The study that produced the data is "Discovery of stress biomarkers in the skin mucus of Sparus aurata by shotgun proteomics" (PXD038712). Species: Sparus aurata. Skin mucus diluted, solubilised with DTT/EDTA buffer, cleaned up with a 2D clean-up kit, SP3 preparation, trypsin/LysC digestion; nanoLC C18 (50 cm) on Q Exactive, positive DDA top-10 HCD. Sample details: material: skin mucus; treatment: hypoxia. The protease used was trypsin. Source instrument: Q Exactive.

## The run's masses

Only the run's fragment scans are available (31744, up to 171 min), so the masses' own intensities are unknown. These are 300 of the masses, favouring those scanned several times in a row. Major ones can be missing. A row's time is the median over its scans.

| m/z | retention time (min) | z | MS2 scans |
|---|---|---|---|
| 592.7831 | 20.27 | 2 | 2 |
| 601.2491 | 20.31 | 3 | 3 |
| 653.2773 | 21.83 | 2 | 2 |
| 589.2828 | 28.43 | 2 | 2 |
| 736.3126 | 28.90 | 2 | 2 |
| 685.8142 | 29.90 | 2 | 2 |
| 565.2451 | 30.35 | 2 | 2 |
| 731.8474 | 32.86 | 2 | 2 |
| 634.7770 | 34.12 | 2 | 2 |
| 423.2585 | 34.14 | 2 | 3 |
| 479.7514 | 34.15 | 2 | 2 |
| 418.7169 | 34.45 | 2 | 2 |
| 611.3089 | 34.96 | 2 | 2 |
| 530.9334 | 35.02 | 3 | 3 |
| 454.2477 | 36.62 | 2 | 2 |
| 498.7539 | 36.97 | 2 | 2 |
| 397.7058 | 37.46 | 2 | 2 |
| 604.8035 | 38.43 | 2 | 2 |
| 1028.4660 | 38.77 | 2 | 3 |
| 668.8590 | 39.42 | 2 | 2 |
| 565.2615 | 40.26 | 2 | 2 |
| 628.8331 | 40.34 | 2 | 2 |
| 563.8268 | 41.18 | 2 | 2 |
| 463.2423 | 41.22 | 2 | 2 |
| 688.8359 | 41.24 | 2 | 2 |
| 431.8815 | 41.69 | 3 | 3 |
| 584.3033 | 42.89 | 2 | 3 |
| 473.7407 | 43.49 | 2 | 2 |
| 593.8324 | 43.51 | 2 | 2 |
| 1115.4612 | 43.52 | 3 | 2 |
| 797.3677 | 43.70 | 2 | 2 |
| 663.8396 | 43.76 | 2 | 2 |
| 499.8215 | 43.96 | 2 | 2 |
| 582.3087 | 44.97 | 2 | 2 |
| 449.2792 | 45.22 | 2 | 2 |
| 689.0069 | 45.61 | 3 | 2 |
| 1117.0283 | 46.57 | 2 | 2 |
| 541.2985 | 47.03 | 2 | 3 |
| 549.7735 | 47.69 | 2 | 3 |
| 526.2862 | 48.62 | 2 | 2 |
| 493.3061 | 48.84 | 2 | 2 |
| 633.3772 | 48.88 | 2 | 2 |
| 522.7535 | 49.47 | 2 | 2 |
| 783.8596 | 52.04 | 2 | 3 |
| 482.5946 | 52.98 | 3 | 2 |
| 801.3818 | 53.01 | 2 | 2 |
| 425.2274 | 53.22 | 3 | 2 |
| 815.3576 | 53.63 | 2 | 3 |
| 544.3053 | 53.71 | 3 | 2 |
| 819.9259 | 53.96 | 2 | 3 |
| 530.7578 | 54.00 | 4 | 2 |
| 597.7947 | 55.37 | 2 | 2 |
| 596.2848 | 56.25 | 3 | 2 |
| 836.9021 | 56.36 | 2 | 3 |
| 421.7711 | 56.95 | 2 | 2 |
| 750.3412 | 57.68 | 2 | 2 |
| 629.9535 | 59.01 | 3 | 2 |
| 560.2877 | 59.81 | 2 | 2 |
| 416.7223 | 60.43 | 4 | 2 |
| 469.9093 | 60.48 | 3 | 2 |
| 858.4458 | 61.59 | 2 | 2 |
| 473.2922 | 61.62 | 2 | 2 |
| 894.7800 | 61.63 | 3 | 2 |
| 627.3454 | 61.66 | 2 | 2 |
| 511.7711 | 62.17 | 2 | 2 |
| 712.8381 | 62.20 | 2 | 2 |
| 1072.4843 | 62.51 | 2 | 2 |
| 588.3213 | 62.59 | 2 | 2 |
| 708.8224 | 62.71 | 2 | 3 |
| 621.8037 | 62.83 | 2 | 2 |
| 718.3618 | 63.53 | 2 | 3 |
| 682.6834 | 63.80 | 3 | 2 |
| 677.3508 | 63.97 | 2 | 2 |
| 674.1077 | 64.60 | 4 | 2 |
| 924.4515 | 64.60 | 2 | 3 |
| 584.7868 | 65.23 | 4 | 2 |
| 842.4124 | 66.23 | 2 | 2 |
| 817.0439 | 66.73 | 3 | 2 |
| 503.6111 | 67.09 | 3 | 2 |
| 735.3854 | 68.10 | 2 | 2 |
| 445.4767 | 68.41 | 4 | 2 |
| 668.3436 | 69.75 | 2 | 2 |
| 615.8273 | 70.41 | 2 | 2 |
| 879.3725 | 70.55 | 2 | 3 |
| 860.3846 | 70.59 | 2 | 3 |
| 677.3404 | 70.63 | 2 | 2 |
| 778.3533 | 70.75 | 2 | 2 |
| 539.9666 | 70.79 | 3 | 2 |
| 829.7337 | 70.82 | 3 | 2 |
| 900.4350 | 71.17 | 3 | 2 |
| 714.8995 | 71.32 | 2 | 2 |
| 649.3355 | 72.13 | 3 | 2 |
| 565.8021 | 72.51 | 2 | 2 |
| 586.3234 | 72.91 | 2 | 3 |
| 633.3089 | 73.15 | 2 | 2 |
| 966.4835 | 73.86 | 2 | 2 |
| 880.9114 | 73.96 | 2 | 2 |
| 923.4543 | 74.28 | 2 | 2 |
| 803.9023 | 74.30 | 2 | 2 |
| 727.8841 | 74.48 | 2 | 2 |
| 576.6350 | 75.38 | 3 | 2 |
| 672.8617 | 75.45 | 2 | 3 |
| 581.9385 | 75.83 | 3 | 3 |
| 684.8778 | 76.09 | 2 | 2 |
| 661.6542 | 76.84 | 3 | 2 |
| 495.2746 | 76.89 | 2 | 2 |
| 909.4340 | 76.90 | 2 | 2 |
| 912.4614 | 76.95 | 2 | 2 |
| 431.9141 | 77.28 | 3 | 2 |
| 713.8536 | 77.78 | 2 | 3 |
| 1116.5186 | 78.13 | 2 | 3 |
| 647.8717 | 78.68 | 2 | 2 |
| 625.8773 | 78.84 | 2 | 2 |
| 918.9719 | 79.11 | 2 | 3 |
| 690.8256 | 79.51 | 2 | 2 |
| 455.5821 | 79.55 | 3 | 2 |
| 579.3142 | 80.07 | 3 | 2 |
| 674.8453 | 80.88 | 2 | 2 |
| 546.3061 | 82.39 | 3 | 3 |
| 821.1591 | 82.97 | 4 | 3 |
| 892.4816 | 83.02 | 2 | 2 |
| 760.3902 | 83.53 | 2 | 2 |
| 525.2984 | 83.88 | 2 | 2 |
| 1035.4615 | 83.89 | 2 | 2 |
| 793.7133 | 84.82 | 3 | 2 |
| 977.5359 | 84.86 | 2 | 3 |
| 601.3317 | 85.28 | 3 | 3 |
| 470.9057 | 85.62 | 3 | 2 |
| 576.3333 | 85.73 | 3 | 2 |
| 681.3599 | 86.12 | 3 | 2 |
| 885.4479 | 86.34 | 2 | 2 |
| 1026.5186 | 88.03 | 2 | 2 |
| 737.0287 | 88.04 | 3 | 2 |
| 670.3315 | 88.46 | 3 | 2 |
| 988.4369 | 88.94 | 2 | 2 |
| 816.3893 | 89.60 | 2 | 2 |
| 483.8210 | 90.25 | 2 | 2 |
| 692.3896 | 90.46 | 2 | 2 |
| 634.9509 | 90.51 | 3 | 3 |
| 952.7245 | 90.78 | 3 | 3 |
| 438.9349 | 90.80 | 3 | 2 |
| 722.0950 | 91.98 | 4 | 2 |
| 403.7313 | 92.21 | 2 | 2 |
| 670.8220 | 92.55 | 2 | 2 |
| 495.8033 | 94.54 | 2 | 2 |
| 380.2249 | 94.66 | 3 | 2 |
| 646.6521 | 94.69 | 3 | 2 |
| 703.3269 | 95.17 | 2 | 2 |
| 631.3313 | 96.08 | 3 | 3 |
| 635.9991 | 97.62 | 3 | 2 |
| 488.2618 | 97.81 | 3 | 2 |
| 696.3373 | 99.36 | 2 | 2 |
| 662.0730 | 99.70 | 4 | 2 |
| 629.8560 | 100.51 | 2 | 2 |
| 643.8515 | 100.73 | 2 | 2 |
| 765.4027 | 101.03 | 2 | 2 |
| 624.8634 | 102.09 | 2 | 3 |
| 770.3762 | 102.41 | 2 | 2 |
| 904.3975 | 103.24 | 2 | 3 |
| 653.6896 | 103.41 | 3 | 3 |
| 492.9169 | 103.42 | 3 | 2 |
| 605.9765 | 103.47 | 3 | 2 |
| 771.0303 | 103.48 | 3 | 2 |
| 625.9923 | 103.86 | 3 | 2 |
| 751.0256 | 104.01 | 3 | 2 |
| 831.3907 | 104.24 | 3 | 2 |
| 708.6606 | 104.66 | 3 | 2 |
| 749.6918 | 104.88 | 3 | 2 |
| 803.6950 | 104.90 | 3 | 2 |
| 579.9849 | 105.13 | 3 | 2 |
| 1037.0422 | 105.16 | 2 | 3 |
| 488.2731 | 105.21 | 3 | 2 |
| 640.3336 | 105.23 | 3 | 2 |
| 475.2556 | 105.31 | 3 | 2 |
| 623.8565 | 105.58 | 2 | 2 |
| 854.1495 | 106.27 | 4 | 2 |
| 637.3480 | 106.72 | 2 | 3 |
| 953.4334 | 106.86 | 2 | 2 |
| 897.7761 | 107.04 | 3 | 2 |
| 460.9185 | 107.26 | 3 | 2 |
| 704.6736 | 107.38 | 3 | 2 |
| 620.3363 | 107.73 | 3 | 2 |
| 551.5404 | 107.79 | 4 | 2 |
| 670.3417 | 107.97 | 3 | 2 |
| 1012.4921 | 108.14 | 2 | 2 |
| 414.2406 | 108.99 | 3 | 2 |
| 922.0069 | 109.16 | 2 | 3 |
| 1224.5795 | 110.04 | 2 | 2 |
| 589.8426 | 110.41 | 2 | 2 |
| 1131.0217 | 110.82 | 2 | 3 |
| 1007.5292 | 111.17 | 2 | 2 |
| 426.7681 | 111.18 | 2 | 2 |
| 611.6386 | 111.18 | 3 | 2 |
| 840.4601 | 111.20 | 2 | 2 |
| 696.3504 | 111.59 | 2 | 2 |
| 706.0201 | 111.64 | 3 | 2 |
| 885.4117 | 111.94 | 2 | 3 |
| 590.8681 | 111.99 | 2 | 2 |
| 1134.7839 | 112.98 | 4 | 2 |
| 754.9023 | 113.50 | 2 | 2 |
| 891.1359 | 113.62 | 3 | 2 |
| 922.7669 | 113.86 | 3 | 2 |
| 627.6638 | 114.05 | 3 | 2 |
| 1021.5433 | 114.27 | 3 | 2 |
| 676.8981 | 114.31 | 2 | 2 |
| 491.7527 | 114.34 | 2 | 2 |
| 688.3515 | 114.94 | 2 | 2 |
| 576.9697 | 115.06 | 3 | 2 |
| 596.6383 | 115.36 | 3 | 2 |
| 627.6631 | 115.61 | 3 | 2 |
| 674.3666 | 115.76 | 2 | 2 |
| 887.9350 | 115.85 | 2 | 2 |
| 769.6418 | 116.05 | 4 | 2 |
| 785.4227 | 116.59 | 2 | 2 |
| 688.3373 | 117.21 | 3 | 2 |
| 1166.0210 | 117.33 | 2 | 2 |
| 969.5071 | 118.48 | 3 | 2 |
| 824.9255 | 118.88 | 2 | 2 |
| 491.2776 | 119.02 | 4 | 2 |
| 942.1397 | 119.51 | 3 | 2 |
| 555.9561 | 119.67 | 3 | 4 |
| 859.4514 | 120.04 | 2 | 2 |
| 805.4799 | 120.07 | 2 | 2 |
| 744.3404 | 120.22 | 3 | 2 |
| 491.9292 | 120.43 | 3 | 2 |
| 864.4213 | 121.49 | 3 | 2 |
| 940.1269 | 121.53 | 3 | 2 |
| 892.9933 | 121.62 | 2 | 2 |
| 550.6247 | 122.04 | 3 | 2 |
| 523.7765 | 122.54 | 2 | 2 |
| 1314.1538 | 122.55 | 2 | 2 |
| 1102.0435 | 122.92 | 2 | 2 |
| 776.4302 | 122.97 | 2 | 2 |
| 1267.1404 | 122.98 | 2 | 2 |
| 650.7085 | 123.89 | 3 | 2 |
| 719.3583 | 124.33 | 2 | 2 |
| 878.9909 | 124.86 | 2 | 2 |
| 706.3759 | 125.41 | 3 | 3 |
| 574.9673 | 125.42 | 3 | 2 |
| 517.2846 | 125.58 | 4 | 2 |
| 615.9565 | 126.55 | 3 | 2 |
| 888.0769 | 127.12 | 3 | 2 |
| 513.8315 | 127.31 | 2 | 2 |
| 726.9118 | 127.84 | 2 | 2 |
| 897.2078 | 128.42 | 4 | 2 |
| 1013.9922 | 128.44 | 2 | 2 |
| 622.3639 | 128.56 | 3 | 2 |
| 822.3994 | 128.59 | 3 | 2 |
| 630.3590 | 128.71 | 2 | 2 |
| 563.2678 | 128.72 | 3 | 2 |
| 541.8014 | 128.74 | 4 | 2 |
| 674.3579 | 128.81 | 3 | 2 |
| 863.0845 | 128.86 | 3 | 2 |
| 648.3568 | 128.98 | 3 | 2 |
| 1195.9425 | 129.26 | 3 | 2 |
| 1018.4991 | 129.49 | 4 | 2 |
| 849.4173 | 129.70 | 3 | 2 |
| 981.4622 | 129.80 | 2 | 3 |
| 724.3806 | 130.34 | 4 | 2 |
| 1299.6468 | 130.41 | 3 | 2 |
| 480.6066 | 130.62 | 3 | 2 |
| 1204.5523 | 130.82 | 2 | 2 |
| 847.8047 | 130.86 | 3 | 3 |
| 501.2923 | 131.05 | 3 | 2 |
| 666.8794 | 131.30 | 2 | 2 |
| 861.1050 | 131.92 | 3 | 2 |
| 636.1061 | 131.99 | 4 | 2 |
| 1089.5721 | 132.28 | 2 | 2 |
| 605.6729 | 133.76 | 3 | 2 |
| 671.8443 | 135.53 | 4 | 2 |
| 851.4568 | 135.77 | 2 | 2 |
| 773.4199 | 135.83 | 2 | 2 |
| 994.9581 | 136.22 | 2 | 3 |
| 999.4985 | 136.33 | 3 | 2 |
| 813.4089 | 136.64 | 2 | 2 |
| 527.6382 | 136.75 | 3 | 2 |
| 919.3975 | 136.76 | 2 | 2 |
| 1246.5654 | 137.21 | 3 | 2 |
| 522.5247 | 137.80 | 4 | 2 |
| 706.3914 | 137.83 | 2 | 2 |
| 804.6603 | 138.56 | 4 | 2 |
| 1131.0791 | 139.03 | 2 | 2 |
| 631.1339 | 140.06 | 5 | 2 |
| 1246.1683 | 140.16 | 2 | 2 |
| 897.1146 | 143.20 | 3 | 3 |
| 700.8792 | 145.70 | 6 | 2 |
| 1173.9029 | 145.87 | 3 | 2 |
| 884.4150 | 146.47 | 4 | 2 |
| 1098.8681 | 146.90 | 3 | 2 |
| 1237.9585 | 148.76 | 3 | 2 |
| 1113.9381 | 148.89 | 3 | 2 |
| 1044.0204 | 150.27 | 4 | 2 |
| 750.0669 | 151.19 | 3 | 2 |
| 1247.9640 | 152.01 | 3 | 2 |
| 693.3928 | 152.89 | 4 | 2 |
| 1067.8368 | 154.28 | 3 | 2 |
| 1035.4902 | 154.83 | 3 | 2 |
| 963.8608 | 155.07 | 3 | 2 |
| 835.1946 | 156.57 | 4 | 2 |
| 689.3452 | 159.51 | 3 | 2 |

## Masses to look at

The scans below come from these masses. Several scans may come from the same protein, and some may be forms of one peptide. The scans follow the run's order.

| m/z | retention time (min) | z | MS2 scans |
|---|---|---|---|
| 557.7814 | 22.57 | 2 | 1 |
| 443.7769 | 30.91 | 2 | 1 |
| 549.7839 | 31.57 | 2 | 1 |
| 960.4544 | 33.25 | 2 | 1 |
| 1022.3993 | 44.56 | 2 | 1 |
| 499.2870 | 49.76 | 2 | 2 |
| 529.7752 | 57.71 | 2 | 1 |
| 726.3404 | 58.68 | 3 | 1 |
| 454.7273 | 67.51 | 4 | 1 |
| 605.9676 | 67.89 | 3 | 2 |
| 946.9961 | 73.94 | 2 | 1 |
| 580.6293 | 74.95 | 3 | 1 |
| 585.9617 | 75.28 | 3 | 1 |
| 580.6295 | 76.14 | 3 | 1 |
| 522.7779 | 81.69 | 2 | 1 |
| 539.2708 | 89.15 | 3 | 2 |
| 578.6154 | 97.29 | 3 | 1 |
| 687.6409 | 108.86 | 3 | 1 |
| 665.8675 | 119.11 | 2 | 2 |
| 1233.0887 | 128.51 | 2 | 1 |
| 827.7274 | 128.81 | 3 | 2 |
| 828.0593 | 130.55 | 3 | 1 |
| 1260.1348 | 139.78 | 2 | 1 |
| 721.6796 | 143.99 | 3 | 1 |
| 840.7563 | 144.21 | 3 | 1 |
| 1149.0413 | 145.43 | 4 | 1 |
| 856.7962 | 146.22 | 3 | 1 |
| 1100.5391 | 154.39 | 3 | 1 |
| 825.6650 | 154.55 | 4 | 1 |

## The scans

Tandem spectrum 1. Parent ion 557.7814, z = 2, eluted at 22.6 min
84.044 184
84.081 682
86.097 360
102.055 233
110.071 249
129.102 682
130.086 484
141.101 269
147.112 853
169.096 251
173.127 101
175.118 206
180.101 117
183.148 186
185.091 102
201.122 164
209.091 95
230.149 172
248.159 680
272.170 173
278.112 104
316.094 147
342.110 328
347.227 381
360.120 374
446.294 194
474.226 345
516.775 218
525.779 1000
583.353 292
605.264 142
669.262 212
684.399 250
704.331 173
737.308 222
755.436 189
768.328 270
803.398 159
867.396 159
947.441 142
Assigned peaks:
* 147.112 = y1
* 248.159 = y2
* 347.227 = y3
* 446.294 = y4
* 583.353 = y5
* 684.399 = y6
* 755.436 = y7
* 360.120 = b3
* 669.262 = b6
* 768.328 = b7
* 867.396 = b8
* 129.102 = y1-H2O
* 130.086 = y1-NH3
* 230.149 = y2-H2O
* 342.110 = b3-H2O
* 605.264 = b6-CH4SO
* 704.331 = b7-CH4SO
* 803.398 = b8-CH4SO
* 84.044 = a1
* 185.091 = a2
* 525.779 = prec-CH4SO++
* 173.127 = internal VT-CO
* 201.122 = internal VT
* 84.081 = imm(K-NH3)
* 110.071 = imm(H)
Match: (pyro)-QTM(ox)ATHVVTK (prob. 99%)

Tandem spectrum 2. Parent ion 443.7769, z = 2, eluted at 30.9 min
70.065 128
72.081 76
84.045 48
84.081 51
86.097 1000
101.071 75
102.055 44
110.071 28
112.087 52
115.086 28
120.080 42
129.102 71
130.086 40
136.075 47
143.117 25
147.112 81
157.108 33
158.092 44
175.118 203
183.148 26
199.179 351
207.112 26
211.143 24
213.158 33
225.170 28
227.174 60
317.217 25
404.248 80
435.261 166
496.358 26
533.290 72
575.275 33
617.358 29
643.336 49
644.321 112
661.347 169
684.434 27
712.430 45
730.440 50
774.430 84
Assigned peaks:
* 175.118 = y1
* 617.358 = y5
* 730.440 = y6
* 496.358 = b4
* 712.430 = b6
* 157.108 = y1-H2O
* 158.092 = y1-NH3
* 684.434 = a6
* 435.261 = prec-NH3++
* 199.179 = internal LI-CO
* 227.174 = internal LI
* 84.045 = imm(E-H2O)
* 86.097 = imm(L/I)
* 102.055 = imm(E)
* 112.087 = imm(R-NH3)
Match: RLILSER (prob. 98%)

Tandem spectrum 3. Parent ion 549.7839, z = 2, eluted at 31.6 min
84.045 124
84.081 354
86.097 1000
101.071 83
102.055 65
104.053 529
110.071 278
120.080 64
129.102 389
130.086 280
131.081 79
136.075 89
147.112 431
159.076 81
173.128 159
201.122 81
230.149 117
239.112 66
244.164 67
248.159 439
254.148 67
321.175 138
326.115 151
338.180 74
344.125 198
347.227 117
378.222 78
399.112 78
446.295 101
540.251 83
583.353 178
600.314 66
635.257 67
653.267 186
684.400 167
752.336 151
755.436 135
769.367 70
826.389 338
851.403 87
Compared with scan 1, this peptide measures about 15.99 Da lighter. The peaks in common include scan 1's y1, y2, y3, y4, y5, y6 and y7. Moved by the same mass: that scan's b3 to 344.125, b6 to 653.267, b7 to 752.336, b8 to 851.403.
Assigned peaks:
* 147.112 = y1
* 248.159 = y2
* 347.227 = y3
* 446.295 = y4
* 583.353 = y5
* 684.400 = y6
* 755.436 = y7
* 378.222 = y7++
* 344.125 = b3
* 653.267 = b6
* 752.336 = b7
* 851.403 = b8
* 129.102 = y1-H2O
* 130.086 = y1-NH3
* 230.149 = y2-H2O
* 326.115 = b3-H2O
* 635.257 = b6-H2O
* 84.045 = a1
* 173.128 = internal VT-CO
* 201.122 = internal VT
* 239.112 = internal TH
* 338.180 = internal THV
* 84.081 = imm(K-NH3)
* 101.071 = imm(Q)
* 104.053 = imm(M)
* 110.071 = imm(H)
Match: (pyro)-QTMATHVVTK (prob. 99%)

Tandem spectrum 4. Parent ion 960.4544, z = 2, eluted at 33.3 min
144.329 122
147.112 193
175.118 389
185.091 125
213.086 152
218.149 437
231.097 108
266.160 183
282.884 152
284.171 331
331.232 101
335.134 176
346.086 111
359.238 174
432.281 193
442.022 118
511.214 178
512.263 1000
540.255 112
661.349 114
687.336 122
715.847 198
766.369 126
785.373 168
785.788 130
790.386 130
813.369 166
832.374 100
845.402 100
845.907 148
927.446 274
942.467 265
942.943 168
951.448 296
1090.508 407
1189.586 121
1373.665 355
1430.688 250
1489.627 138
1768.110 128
Assigned peaks:
* 147.112 = y1
* 218.149 = y2
* 331.232 = y3
* 432.281 = y4
* 661.349 = y6
* 790.386 = y7
* 927.446 = y8
* 1090.508 = y9
* 1189.586 = y10
* 1373.665 = y12
* 687.336 = y12++
* 1430.688 = y13
* 715.847 = y13++
* 766.369 = y14++
* 845.402 = y16++
* 231.097 = b2
* 213.086 = b2-H2O
* 951.448 = prec-H2O++
* 185.091 = internal PS
* 845.907 = y16++ 13C
Match: ETTGTGPSVYHENDTIAK (prob. 99%)

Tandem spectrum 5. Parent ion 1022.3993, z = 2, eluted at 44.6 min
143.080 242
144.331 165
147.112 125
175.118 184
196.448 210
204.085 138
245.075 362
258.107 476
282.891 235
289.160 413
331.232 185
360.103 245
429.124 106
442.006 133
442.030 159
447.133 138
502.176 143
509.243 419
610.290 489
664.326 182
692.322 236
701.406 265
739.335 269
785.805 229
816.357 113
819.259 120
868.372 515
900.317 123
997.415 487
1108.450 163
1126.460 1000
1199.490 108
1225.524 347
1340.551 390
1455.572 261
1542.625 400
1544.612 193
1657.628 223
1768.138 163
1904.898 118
Assigned peaks:
* 175.118 = y1
* 289.160 = y3
* 509.243 = y5
* 610.290 = y6
* 739.335 = y7
* 868.372 = y8
* 997.415 = y9
* 1126.460 = y10
* 1225.524 = y11
* 1340.551 = y12
* 1455.572 = y13
* 1657.628 = y15
* 143.080 = b2
* 258.107 = b3
* 502.176 = b5
* 819.259 = b8
* 1108.450 = y10-H2O
* 900.317 = b9-H2O
* 245.075 = internal DE
* 360.103 = internal DED
* 447.133 = internal DEDS
Match: AADEDSDDVEEEETGYGGR (prob. 99%)

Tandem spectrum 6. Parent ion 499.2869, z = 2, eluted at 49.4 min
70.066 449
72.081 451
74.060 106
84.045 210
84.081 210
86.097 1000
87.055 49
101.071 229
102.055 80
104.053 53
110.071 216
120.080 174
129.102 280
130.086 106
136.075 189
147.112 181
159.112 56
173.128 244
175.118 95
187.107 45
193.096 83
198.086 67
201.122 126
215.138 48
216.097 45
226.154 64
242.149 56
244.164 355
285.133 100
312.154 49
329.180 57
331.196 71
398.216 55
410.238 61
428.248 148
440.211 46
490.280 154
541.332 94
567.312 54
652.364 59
Assigned peaks:
* 147.112 = y1
* 244.164 = y2
* 331.196 = y3
* 428.248 = y4
* 541.332 = y5
* 216.097 = b2
* 329.180 = b3
* 129.102 = y1-H2O
* 130.086 = y1-NH3
* 226.154 = y2-H2O
* 410.238 = y4-H2O
* 652.364 = y6-NH3
* 198.086 = b2-H2O
* 312.154 = b3-NH3
* 440.211 = b4-NH3
* 101.071 = a1
* 490.280 = prec-H2O++
* 173.128 = internal SL-CO
* 201.122 = internal SL
* 242.149 = internal LQ
* 70.066 = imm(P)
* 84.045 = imm(Q-NH3)
* 84.081 = imm(K-NH3)
* 86.097 = imm(L/I)
Match: QSLQLPSPK (prob. 99%)

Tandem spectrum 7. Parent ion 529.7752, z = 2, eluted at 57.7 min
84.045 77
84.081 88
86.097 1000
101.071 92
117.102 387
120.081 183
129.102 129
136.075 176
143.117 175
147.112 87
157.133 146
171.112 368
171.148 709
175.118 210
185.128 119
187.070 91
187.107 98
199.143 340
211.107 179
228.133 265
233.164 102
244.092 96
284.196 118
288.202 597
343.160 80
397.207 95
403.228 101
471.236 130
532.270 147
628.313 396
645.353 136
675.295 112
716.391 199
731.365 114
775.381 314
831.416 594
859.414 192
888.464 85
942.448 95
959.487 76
Assigned peaks:
* 175.118 = y1
* 288.202 = y2
* 403.228 = y3
* 532.270 = y4
* 645.353 = y5
* 716.391 = y6
* 831.416 = y7
* 228.133 = b2
* 343.160 = b3
* 942.448 = y8-NH3
* 471.236 = y8-H2O++
* 211.107 = b2-NH3
* 157.133 = internal AL-CO
* 185.128 = internal AL
* 187.070 = internal DA
* 244.092 = internal QD
* 84.045 = imm(E-H2O)
* 86.097 = imm(L/I)
* 101.071 = imm(Q)
Match: VQDALEDLR (prob. 99%)

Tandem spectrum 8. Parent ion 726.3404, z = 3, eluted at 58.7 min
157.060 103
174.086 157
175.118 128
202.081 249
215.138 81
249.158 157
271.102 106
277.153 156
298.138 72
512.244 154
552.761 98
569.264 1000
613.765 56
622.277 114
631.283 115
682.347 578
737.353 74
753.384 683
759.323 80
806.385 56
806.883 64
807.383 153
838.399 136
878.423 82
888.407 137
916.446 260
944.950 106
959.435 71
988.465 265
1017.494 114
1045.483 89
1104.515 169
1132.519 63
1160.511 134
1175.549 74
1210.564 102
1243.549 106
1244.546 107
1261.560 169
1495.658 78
Assigned peaks:
* 175.118 = y1
* 512.244 = y4
* 569.264 = y5
* 682.347 = y6
* 753.384 = y7
* 916.446 = y8
* 1017.494 = y9
* 1132.519 = y10
* 888.407 = y15++
* 944.950 = y16++
* 988.465 = y17++
* 202.081 = b2
* 1045.483 = b9
* 1160.511 = b10
* 1261.560 = b11
* 631.283 = b11++
* 1495.658 = b13
* 271.102 = b3-H2O
* 1243.549 = b11-H2O
* 622.277 = b11-H2O++
* 174.086 = a2
* 215.138 = internal IT
* 1244.546 = b11-H2O 13C
Match: NSSITREEQDTYAIGSYSR (prob. 99%)

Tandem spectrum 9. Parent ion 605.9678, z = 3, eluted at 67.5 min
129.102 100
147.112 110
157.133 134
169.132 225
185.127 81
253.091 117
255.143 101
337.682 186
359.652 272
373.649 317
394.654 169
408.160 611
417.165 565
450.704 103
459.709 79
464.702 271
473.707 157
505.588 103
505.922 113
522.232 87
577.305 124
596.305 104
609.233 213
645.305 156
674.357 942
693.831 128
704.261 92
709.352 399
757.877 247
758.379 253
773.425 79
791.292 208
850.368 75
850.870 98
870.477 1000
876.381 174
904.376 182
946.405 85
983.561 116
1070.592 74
Assigned peaks:
* 577.305 = y5
* 674.357 = y6
* 337.682 = y6++
* 773.425 = y7
* 870.477 = y8
* 983.561 = y9
* 1070.592 = y10
* 253.091 = b2
* 609.233 = b5
* 373.649 = b6++
* 417.165 = b7++
* 946.405 = b8
* 473.707 = b8++
* 522.232 = b9++
* 255.143 = y2-NH3
* 408.160 = b7-H2O++
* 464.702 = b8-H2O++
Match: HDNQNHSLPVPSAFPR (prob. 99%)

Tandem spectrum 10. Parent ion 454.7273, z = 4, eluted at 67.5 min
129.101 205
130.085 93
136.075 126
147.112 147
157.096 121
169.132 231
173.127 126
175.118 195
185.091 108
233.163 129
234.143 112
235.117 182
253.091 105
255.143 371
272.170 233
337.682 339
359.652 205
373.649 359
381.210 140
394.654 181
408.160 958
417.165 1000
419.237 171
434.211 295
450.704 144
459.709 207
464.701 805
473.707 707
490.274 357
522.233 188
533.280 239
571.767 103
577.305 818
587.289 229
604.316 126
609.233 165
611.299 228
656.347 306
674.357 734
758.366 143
Same neutral mass as scan 9, at another charge and at about the same time. The peaks in common include scan 9's b5, b6++, b7++, b8++, b9++, y5, y6 and y6++.
Assigned peaks:
* 175.118 = y1
* 272.170 = y2
* 419.237 = y3
* 490.274 = y4
* 577.305 = y5
* 674.357 = y6
* 337.682 = y6++
* 253.091 = b2
* 609.233 = b5
* 373.649 = b6++
* 417.165 = b7++
* 473.707 = b8++
* 522.233 = b9++
* 571.767 = b10++
* 255.143 = y2-NH3
* 656.347 = y6-H2O
* 408.160 = b7-H2O++
* 464.701 = b8-H2O++
* 157.096 = internal PS-CO
* 185.091 = internal PS
Match: HDNQNHSLPVPSAFPR (prob. 99%)
Probable co-eluting peptide: HPGAAVAFTEFSK/3 at m/z 454.57, with y1 147.112, y2 234.143, b2 235.117, y3 381.210, b5 434.211, b6 533.280, b7 604.316, y5 611.299, y6 758.366

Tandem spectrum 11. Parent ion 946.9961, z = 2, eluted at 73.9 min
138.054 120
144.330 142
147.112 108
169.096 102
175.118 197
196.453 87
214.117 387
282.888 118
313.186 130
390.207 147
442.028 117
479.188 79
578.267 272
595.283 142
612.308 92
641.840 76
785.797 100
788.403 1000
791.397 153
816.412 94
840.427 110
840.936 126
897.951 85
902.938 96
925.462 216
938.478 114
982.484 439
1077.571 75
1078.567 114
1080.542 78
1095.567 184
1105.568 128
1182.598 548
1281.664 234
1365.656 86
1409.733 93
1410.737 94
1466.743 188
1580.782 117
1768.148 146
Assigned peaks:
* 175.118 = y1
* 390.207 = y4
* 578.267 = y6
* 788.403 = y8
* 925.462 = y9
* 982.484 = y10
* 1095.567 = y11
* 1182.598 = y12
* 1281.664 = y13
* 1409.733 = y15
* 1466.743 = y16
* 1580.782 = y17
* 840.427 = y18++
* 214.117 = b2
* 313.186 = b3
* 612.308 = b7
* 1105.568 = b12
* 595.283 = b7-NH3
* 1077.571 = a12
* 938.478 = prec-NH3++
* 840.936 = y18++ 13C
* 1410.737 = y15 13C
Match: VNVNGGAVSLGHPIGMSGAR (prob. 99%)

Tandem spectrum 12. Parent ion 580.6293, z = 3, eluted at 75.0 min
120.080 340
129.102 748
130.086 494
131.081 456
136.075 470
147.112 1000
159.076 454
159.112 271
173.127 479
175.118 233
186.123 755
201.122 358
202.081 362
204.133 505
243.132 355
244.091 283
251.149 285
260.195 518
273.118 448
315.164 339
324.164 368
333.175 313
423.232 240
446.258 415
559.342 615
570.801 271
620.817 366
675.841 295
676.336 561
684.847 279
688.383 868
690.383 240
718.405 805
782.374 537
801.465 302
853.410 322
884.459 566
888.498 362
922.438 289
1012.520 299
Assigned peaks:
* 147.112 = y1
* 260.195 = y2
* 559.342 = y5
* 690.383 = y6
* 884.459 = y8
* 1012.520 = y9
* 620.817 = y11++
* 684.847 = y12++
* 159.076 = b2
* 273.118 = b3
* 129.102 = y1-H2O
* 130.086 = y1-NH3
* 675.841 = y12-H2O++
* 676.336 = y12-NH3++
* 131.081 = a2
Match: ASNVQDIQGHMEAVIK (prob. 99%)

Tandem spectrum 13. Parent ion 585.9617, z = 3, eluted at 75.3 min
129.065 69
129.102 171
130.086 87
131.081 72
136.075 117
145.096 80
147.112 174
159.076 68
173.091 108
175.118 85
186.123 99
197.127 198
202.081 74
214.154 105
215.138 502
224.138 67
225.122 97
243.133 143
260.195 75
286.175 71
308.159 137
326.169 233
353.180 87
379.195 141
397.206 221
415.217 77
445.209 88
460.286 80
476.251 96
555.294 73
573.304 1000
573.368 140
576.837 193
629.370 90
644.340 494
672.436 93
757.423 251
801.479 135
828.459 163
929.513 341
Relative to scan 12, this peptide measures about 16.00 Da heavier. The peaks in common include scan 12's b2, y1 and y2.
Assigned peaks:
* 147.112 = y1
* 260.195 = y2
* 159.076 = b2
* 129.102 = y1-H2O
* 130.086 = y1-NH3
* 131.081 = a2
Match: ASNVQDIQGHM(ox)EAVIK (prob. 60%); alternatively other (prob. 40%)
Probable co-eluting peptide: EITALAPPTMK/2 at m/z 586.32, with b2 243.133, b4 415.217, y4 476.251, y5 573.304, y6 644.340, y7 757.423, y8 828.459, y9 929.513

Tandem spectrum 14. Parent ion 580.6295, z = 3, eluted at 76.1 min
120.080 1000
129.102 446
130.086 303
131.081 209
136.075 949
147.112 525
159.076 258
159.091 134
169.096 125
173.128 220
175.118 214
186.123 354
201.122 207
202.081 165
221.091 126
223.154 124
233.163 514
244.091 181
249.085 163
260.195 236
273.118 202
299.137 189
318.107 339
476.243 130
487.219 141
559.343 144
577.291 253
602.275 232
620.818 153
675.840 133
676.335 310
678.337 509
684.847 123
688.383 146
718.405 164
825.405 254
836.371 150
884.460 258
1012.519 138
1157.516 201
The same precursor as scan 12. The peaks in common include scan 12's b3, y1, y2, y5, y8, y9, y11++ and y12++.
Assigned peaks:
* 147.112 = y1
* 260.195 = y2
* 559.343 = y5
* 884.460 = y8
* 1012.519 = y9
* 620.818 = y11++
* 684.847 = y12++
* 159.076 = b2
* 273.118 = b3
* 129.102 = y1-H2O
* 130.086 = y1-NH3
* 675.840 = y12-H2O++
* 676.335 = y12-NH3++
* 131.081 = a2
Match: ASNVQDIQGHMEAVIK (prob. 99%)

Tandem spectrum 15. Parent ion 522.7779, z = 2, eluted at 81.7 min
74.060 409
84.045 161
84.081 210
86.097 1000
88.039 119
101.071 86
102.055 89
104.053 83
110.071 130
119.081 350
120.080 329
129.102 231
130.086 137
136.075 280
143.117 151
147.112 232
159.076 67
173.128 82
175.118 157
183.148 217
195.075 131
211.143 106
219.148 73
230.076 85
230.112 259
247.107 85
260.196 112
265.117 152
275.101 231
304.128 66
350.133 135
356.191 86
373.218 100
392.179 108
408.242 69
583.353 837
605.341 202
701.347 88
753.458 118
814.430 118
Assigned peaks:
* 175.118 = y1
* 605.341 = y5
* 408.242 = y7++
* 230.076 = b2
* 88.039 = a1
* 86.097 = imm(L/I)
* 104.053 = imm(M)
Match: DNPIMLVSR (prob. 65%); alternatively TQLYDYLK selected as M+1 (prob. 15%); alternatively other (prob. 20%)

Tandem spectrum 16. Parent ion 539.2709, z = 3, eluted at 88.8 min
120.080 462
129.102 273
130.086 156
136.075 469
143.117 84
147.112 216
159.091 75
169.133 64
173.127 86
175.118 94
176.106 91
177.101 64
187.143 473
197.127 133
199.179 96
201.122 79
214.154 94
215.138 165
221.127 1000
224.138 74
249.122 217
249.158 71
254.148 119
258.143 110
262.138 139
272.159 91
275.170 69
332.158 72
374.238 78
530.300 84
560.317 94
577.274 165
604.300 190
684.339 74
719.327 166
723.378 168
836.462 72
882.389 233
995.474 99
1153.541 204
Assigned peaks:
* 147.112 = y1
* 262.138 = y2
* 604.300 = y5
* 719.327 = y6
* 882.389 = y7
* 995.474 = y8
* 1153.541 = y10
* 577.274 = y10++
* 684.339 = y12++
* 249.122 = b2
* 129.102 = y1-H2O
* 130.086 = y1-NH3
* 332.158 = b3-H2O
* 221.127 = a2
* 187.143 = internal TL-CO
* 197.127 = internal TL-H2O
* 215.138 = internal TL
* 254.148 = internal TLG-H2O
* 272.159 = internal TLG
* 120.080 = imm(F)
* 136.075 = imm(Y)
Match: TFTLGTLYDARDDK (prob. 99%)
Probable co-eluting peptide: QLIYWVQK/2 at m/z 539.31, with y2 275.170, y3 374.238, y4 560.317, y5 723.378, y6 836.462

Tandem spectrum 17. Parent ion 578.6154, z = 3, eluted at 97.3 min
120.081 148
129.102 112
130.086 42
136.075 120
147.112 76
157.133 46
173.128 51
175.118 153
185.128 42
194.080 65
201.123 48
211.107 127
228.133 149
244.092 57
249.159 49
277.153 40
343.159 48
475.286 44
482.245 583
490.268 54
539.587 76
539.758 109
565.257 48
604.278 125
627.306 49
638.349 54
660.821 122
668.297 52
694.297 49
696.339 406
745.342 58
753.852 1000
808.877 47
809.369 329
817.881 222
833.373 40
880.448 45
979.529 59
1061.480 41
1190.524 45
Relative to scan 7, the neutral mass is about 675.29 Da heavier. Shared peaks include that scan's b2, b3 and y1.
Assigned peaks:
* 175.118 = y1
* 565.257 = y4
* 694.297 = y5
* 482.245 = y7++
* 539.758 = y8++
* 604.278 = y9++
* 660.821 = y10++
* 696.339 = y11++
* 753.852 = y12++
* 817.881 = y13++
* 228.133 = b2
* 343.159 = b3
* 833.373 = y6-NH3
* 1061.480 = y8-NH3
* 1190.524 = y9-NH3
* 745.342 = y12-NH3++
* 808.877 = y13-H2O++
* 809.369 = y13-NH3++
* 211.107 = b2-NH3
* 157.133 = internal AL-CO
* 185.128 = internal AL
* 244.092 = internal QD
Match: VQDALEDLREMQMR (prob. 99%)

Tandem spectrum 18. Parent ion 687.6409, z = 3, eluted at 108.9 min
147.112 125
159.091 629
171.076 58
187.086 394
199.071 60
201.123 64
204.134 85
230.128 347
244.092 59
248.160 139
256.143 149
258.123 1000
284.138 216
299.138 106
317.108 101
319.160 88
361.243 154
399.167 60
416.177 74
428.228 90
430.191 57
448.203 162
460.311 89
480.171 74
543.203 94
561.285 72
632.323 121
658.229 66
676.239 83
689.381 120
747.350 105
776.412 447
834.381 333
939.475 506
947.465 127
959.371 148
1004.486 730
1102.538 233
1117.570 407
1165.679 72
Assigned peaks:
* 147.112 = y1
* 248.160 = y2
* 361.243 = y3
* 460.311 = y4
* 689.381 = y6
* 776.412 = y7
* 939.475 = y8
* 1102.538 = y9
* 676.239 = b6
* 959.371 = b8
* 199.071 = b2-H2O
* 543.203 = b5-H2O
* 658.229 = b6-H2O
* 317.108 = internal SND
* 399.167 = internal DPW
* 416.177 = internal SNDV
* 480.171 = internal YSND
* 159.091 = imm(W)
Match: ESTNEDPWYYSNDVLTK (prob. 99%)
Probable co-eluting peptide: AWIGLSDAIEDGK/2 at m/z 687.85, with y2 204.134, b2 258.123, y3 319.160, b4 428.228, y4 448.203, y5 561.285, y6 632.323, y7 747.350, y8 834.381, y9 947.465, y10 1004.486, y11 1117.570

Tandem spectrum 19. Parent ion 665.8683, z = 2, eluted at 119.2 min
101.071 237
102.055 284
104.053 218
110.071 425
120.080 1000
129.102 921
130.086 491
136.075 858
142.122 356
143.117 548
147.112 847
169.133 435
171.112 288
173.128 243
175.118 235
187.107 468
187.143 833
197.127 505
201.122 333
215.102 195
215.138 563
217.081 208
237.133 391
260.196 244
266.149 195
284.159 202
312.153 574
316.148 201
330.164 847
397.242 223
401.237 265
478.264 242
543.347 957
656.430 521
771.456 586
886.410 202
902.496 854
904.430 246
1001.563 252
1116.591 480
Assigned peaks:
* 147.112 = y1
* 260.196 = y2
* 543.347 = y5
* 656.430 = y6
* 771.456 = y7
* 902.496 = y8
* 1001.563 = y9
* 1116.591 = y10
* 215.138 = b2
* 330.164 = b3
* 129.102 = y1-H2O
* 130.086 = y1-NH3
* 197.127 = b2-H2O
* 312.153 = b3-H2O
* 187.143 = a2
* 187.107 = internal SV
* 215.102 = internal DV
* 217.081 = internal TD
* 266.149 = internal PSV-H2O
* 284.159 = internal PSV
* 316.148 = internal TDV
* 397.242 = internal LPSV
* 104.053 = imm(M)
Match: LTDVMDLPSVIK (prob. 99%)

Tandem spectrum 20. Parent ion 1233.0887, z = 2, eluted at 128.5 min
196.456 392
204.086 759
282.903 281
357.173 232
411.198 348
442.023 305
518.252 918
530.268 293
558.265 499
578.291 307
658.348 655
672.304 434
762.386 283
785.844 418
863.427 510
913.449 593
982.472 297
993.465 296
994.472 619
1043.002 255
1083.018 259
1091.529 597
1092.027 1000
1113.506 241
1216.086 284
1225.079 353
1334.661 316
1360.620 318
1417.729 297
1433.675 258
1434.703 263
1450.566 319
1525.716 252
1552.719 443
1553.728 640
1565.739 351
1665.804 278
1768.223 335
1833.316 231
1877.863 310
Assigned peaks:
* 518.252 = y4
* 762.386 = y6
* 863.427 = y7
* 1334.661 = y11
* 1552.719 = y13
* 1665.804 = y14
* 411.198 = b4
* 558.265 = b5
* 672.304 = b6
* 913.449 = b8
* 1360.620 = b12
* 982.472 = b9-H2O
* 1113.506 = b10-H2O
* 530.268 = a5
* 1553.728 = y13 13C
Match: ATTHFNQLSMTQLETMINQEK (prob. 99%)

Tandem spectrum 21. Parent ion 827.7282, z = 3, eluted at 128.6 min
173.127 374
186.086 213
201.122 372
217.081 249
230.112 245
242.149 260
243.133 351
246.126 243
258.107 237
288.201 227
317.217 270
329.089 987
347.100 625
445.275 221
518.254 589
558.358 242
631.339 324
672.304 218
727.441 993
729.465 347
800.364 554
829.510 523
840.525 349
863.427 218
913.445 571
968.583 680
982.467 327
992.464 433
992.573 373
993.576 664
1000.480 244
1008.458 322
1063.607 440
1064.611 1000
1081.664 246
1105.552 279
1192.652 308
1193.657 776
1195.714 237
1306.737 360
Relative to scan 20, this peptide measures about 16.00 Da heavier. The peaks in common include that scan's b6, b8, y4 and y7.
Assigned peaks:
* 518.254 = y4
* 631.339 = y5
* 863.427 = y7
* 992.464 = y8
* 1105.552 = y9
* 672.304 = b6
* 800.364 = b7
* 913.445 = b8
* 1000.480 = b9
* 982.467 = b17++
Match: ATTHFNQLSM(ox)TQLETMINQEK (prob. 90%)
Probable co-eluting peptide: SIEQNIQLPAALLSR/2 at m/z 826.97, with b2 201.122, y7 727.441, y8 840.525, y9 968.583, y10 1081.664, y11 1195.714

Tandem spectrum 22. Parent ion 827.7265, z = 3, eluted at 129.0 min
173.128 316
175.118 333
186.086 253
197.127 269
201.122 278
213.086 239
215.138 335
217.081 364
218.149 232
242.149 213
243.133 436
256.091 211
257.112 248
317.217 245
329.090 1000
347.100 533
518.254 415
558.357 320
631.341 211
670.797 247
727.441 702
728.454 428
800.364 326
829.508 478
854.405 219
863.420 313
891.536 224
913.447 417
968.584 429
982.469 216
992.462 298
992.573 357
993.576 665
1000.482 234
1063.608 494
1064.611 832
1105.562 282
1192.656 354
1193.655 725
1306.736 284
The same precursor as scan 21 and at about the same time. Shared peaks include that scan's b8, b9, b17++, y4, y5, y7, y8 and y9.
Assigned peaks:
* 518.254 = y4
* 631.341 = y5
* 863.420 = y7
* 992.462 = y8
* 1105.562 = y9
* 800.364 = b7
* 913.447 = b8
* 1000.482 = b9
* 982.469 = b17++
Match: ATTHFNQLSM(ox)TQLETMINQEK (prob. 90%)

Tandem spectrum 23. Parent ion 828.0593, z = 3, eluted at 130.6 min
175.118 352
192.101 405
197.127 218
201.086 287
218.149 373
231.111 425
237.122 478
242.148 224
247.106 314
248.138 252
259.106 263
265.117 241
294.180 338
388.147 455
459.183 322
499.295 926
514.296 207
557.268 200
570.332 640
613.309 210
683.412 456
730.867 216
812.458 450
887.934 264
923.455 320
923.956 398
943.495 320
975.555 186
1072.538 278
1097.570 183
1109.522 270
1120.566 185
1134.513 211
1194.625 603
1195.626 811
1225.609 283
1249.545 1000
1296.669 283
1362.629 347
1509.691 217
Assigned peaks:
* 218.149 = y2
* 887.934 = y15++
* 923.455 = y16++
* 1109.522 = y19++
* 265.117 = b2
* 247.106 = b2-H2O
* 237.122 = a2
* 923.956 = y16++ 13C
Match: YTADWASLDARPLPQWYDDAK (prob. 90%)

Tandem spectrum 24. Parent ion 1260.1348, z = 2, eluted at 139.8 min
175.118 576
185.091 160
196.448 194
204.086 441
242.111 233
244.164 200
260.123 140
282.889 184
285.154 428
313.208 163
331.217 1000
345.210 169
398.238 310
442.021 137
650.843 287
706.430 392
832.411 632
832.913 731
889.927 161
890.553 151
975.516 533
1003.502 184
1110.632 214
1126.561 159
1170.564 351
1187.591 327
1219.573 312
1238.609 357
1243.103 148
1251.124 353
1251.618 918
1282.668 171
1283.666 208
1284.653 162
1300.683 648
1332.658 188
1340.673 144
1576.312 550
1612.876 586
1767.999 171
Assigned peaks:
* 175.118 = y1
* 331.217 = y2
* 975.516 = y8
* 1187.591 = y10
* 1300.683 = y11
* 650.843 = y11++
* 832.411 = y14++
* 889.927 = y15++
* 285.154 = b3
* 398.238 = b4
* 1003.502 = b9
* 1219.573 = b11
* 1332.658 = b12
* 313.208 = y2-H2O
* 1170.564 = y10-NH3
* 1282.668 = y11-H2O
* 1251.124 = prec-H2O++
* 1251.618 = prec-NH3++
* 832.913 = y14++ 13C
* 1283.666 = y11-H2O 13C
Match: NGILLTEDFTDIPDVETVTDRR (prob. 90%)

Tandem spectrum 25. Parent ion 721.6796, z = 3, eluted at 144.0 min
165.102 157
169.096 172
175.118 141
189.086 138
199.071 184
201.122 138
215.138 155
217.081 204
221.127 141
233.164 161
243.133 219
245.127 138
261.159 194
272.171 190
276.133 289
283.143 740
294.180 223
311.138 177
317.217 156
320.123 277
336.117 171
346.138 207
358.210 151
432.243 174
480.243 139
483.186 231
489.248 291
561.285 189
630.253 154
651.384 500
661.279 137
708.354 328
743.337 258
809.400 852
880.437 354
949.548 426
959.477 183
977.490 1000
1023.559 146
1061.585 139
Assigned peaks:
* 317.217 = y3
* 432.243 = y4
* 561.285 = y5
* 708.354 = y6
* 809.400 = y7
* 880.437 = y8
* 977.490 = y9
* 489.248 = y9++
* 311.138 = b2
* 483.186 = b4
* 630.253 = b5
* 743.337 = b6
* 959.477 = y9-H2O
* 480.243 = y9-H2O++
* 283.143 = a2
* 169.096 = internal PA
* 189.086 = internal ES-CO
* 199.071 = internal ES-H2O
* 215.138 = internal LE-CO
* 217.081 = internal ES
* 233.164 = internal FI-CO
* 243.133 = internal LE
* 261.159 = internal FI
* 320.123 = internal GDF
* 336.117 = internal YGD
* 661.279 = internal PATFED
Match: FYGDFILESNPATFEDAVK (prob. 99%)

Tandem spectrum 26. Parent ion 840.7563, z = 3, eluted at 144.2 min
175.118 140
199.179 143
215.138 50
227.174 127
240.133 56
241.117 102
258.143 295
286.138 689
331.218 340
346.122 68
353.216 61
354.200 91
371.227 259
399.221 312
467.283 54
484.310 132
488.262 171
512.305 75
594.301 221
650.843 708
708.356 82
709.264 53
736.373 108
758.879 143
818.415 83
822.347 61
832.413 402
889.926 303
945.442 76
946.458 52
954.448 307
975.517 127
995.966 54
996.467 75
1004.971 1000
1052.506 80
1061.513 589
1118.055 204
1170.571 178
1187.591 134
Against scan 24, this peptide measures about 0.99 Da heavier. The peaks in common include that scan's y1, y2, y8, y10, y11++, y14++ and y15++. Shifted by that mass: that scan's b3 to 286.138, b4 to 399.221.
Assigned peaks:
* 175.118 = y1
* 331.218 = y2
* 975.517 = y8
* 488.262 = y8++
* 1187.591 = y10
* 594.301 = y10++
* 650.843 = y11++
* 708.356 = y12++
* 758.879 = y13++
* 832.413 = y14++
* 889.926 = y15++
* 954.448 = y16++
* 1004.971 = y17++
* 1061.513 = y18++
* 1118.055 = y19++
* 286.138 = b3
* 399.221 = b4
* 512.305 = b5
* 1170.571 = y10-NH3
* 945.442 = y16-H2O++
* 995.966 = y17-H2O++
* 1052.506 = y18-H2O++
* 258.143 = a3
* 371.227 = a4
* 484.310 = a5
* 199.179 = internal IL-CO
* 215.138 = internal LT
* 227.174 = internal IL
* 346.122 = internal TED
* 996.467 = y17-H2O++ 13C
Match: N(deam)GILLTEDFTDIPDVETVTDRR (prob. 98%)

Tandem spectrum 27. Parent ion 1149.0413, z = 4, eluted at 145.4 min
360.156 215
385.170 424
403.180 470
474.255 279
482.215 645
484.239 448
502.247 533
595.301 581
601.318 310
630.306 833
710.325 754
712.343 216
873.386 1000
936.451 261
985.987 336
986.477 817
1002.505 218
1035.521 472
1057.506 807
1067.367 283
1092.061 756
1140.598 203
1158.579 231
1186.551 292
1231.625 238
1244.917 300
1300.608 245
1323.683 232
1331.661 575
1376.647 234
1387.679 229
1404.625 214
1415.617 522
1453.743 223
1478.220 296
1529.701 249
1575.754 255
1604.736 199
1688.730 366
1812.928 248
Assigned peaks:
* 482.215 = y3
* 595.301 = y4
* 710.325 = y5
* 873.386 = y6
* 986.477 = y7
* 1057.506 = y8
* 1186.551 = y9
* 1415.617 = y11
* 1688.730 = y13
* 403.180 = b4
* 502.247 = b5
* 601.318 = b6
* 385.170 = b4-H2O
* 484.239 = b5-H2O
* 712.343 = b7-H2O
* 474.255 = a5
Match: VSDTVVEPYNATLSVHQLLENTDETFC(cam)IDNEALYDIC(cam)FR selected as M+2 (prob. 80%); alternatively other (prob. 20%)

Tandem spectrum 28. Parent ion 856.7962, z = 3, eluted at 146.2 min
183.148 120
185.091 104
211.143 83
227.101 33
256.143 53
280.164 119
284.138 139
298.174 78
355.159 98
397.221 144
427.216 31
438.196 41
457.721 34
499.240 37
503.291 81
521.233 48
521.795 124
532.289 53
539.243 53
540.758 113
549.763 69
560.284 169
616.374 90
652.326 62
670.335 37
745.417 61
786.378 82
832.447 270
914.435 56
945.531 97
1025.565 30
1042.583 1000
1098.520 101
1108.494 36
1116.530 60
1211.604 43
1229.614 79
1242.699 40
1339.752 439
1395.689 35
Assigned peaks: nothing assigned
Match: unassigned

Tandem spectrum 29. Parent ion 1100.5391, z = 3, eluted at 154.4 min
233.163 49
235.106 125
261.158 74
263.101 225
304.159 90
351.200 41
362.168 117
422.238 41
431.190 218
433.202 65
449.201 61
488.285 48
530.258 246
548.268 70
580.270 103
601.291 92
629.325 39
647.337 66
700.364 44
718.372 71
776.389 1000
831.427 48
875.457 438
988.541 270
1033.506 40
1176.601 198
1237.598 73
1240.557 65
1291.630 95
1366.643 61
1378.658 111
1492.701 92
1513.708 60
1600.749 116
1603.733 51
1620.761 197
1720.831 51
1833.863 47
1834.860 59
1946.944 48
Assigned peaks:
* 304.159 = y2
* 433.202 = y3
* 580.270 = y4
* 776.389 = y6
* 875.457 = y7
* 988.541 = y8
* 1176.601 = y10
* 1291.630 = y11
* 1378.658 = y12
* 1492.701 = y13
* 1620.761 = y15
* 1833.863 = y17
* 1946.944 = y18
* 263.101 = b2
* 362.168 = b3
* 449.201 = b4
* 548.268 = b5
* 647.337 = b6
* 718.372 = b7
* 1240.557 = b12
* 1603.733 = y15-NH3
* 431.190 = b4-H2O
* 530.258 = b5-H2O
* 629.325 = b6-H2O
* 700.364 = b7-H2O
* 235.106 = a2
* 1834.860 = y17 13C
Match: DFVSVVAMGGNYLLNVGANSDGMIVPVFEER (prob. 99%)
Probable co-eluting peptide: LFIGGLSFETNEESLAAAFGK/2 at m/z 1101.07, with b2 261.158, y3 351.200, y4 422.238, b5 488.285, y12 1237.598, y13 1366.643, y14 1513.708, y15 1600.749

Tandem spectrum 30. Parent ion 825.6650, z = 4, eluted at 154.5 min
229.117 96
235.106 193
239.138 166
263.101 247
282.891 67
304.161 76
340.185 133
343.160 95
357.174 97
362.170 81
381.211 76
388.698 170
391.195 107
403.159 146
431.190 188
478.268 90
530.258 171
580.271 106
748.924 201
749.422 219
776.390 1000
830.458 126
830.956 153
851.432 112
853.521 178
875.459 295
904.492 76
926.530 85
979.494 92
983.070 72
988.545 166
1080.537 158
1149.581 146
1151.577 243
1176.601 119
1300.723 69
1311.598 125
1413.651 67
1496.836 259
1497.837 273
Same neutral mass as scan 29, at another charge and at about the same time. Shared peaks include that scan's b2, b3, y2, y4, y6, y7, y8 and y10.
Assigned peaks:
* 304.161 = y2
* 580.271 = y4
* 776.390 = y6
* 388.698 = y6++
* 875.459 = y7
* 988.545 = y8
* 1176.601 = y10
* 263.101 = b2
* 362.170 = b3
* 431.190 = b4-H2O
* 530.258 = b5-H2O
* 235.106 = a2
* 391.195 = internal NYL
Match: DFVSVVAMGGNYLLNVGANSDGMIVPVFEER (prob. 90%)

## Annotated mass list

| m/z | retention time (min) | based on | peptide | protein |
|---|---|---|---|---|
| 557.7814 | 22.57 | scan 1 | (pyro)-QTM(ox)ATHVVTK | Neoverrucotoxin subunit beta-like (A0A671Y352) |
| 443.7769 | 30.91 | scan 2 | RLILSER | Neoverrucotoxin subunit beta-like (A0A671Y352) |
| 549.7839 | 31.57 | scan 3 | (pyro)-QTMATHVVTK | Neoverrucotoxin subunit beta-like (A0A671Y352) |
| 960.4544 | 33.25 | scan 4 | ETTGTGPSVYHENDTIAK | VPS26B |
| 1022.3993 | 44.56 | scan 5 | AADEDSDDVEEEETGYGGR | zc3h14 |
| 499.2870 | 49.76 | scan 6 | QSLQLPSPK | FUCA1 |
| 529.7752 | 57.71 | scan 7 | VQDALEDLR | Neoverrucotoxin subunit beta-like (A0A671Y352) |
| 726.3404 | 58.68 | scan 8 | NSSITREEQDTYAIGSYSR | ACAT1 |
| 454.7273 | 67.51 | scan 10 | HDNQNHSLPVPSAFPR | Neoverrucotoxin subunit beta-like (A0A671Y352) |
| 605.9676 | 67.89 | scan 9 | HDNQNHSLPVPSAFPR | Neoverrucotoxin subunit beta-like (A0A671Y352) |
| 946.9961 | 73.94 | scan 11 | VNVNGGAVSLGHPIGMSGAR | ACAT1 |
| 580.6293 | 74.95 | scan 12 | ASNVQDIQGHMEAVIK | Neoverrucotoxin subunit beta-like (A0A671Y352) |
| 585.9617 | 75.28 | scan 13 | ASNVQDIQGHM(ox)EAVIK (uncertain) | Neoverrucotoxin subunit beta-like (A0A671Y352), if the peptide is right |
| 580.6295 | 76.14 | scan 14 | ASNVQDIQGHMEAVIK | Neoverrucotoxin subunit beta-like (A0A671Y352) |
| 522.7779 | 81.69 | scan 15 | DNPIMLVSR (uncertain) | TBK1, if the peptide is right |
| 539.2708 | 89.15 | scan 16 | TFTLGTLYDARDDK | Neoverrucotoxin subunit beta-like (A0A671Y352) |
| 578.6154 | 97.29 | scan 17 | VQDALEDLREMQMR | Neoverrucotoxin subunit beta-like (A0A671Y352) |
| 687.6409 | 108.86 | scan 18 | ESTNEDPWYYSNDVLTK | Neoverrucotoxin subunit beta-like (A0A671Y352) |
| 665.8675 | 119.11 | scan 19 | LTDVMDLPSVIK | FUCA1 |
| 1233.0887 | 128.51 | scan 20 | ATTHFNQLSMTQLETMINQEK | Neoverrucotoxin subunit beta-like (A0A671Y352) |
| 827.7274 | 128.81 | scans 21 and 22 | ATTHFNQLSM(ox)TQLETMINQEK | Neoverrucotoxin subunit beta-like (A0A671Y352) |
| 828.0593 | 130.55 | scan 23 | YTADWASLDARPLPQWYDDAK | FUCA1 |
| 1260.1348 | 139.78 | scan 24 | NGILLTEDFTDIPDVETVTDRR | Neoverrucotoxin subunit beta-like (A0A671Y352) |
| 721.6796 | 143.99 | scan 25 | FYGDFILESNPATFEDAVK | Neoverrucotoxin subunit beta-like (A0A671Y352) |
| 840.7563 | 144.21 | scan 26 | N(deam)GILLTEDFTDIPDVETVTDRR | Neoverrucotoxin subunit beta-like (A0A671Y352) |
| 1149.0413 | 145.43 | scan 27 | VSDTVVEPYNATLSVHQLLENTDETFC(cam)IDNEALYDIC(cam)FR selected as M+2 (uncertain) | a variant or close relative of Tubulin beta chain (A0A671YHJ9), if the peptide is right |
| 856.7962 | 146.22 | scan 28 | unlabelled | - |
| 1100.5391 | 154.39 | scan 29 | DFVSVVAMGGNYLLNVGANSDGMIVPVFEER | FUCA1 |
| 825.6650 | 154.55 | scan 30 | DFVSVVAMGGNYLLNVGANSDGMIVPVFEER | FUCA1 |

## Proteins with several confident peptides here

- Scans 1, 2, 3, 7, 9, 10, 12, 14, 16, 17, 18, 20, 21, 22, 24, 25 and 26: 11 peptides of Neoverrucotoxin subunit beta-like (LOC115571480, A0A671Y352). These scans cover residues 15-28, 106-126, 131-140, 158-173, 203-221, 269-282, 437-453, 496-517, 536-542 and 634-649 of its 701 residues. Scan 13 may belong here too.
- Scans 6, 19, 23, 29 and 30: 4 peptides of Alpha-L-fucosidase (FUCA1, A0A671U1Y4). These scans cover residues 28-48, 305-347 and 399-407 of its 458 residues.
- Scans 8 and 11: 2 peptides of acetyl-CoA C-acetyltransferase (ACAT1, A0A671W2S9). These scans cover residues 196-214 and 367-386 of its 420 residues.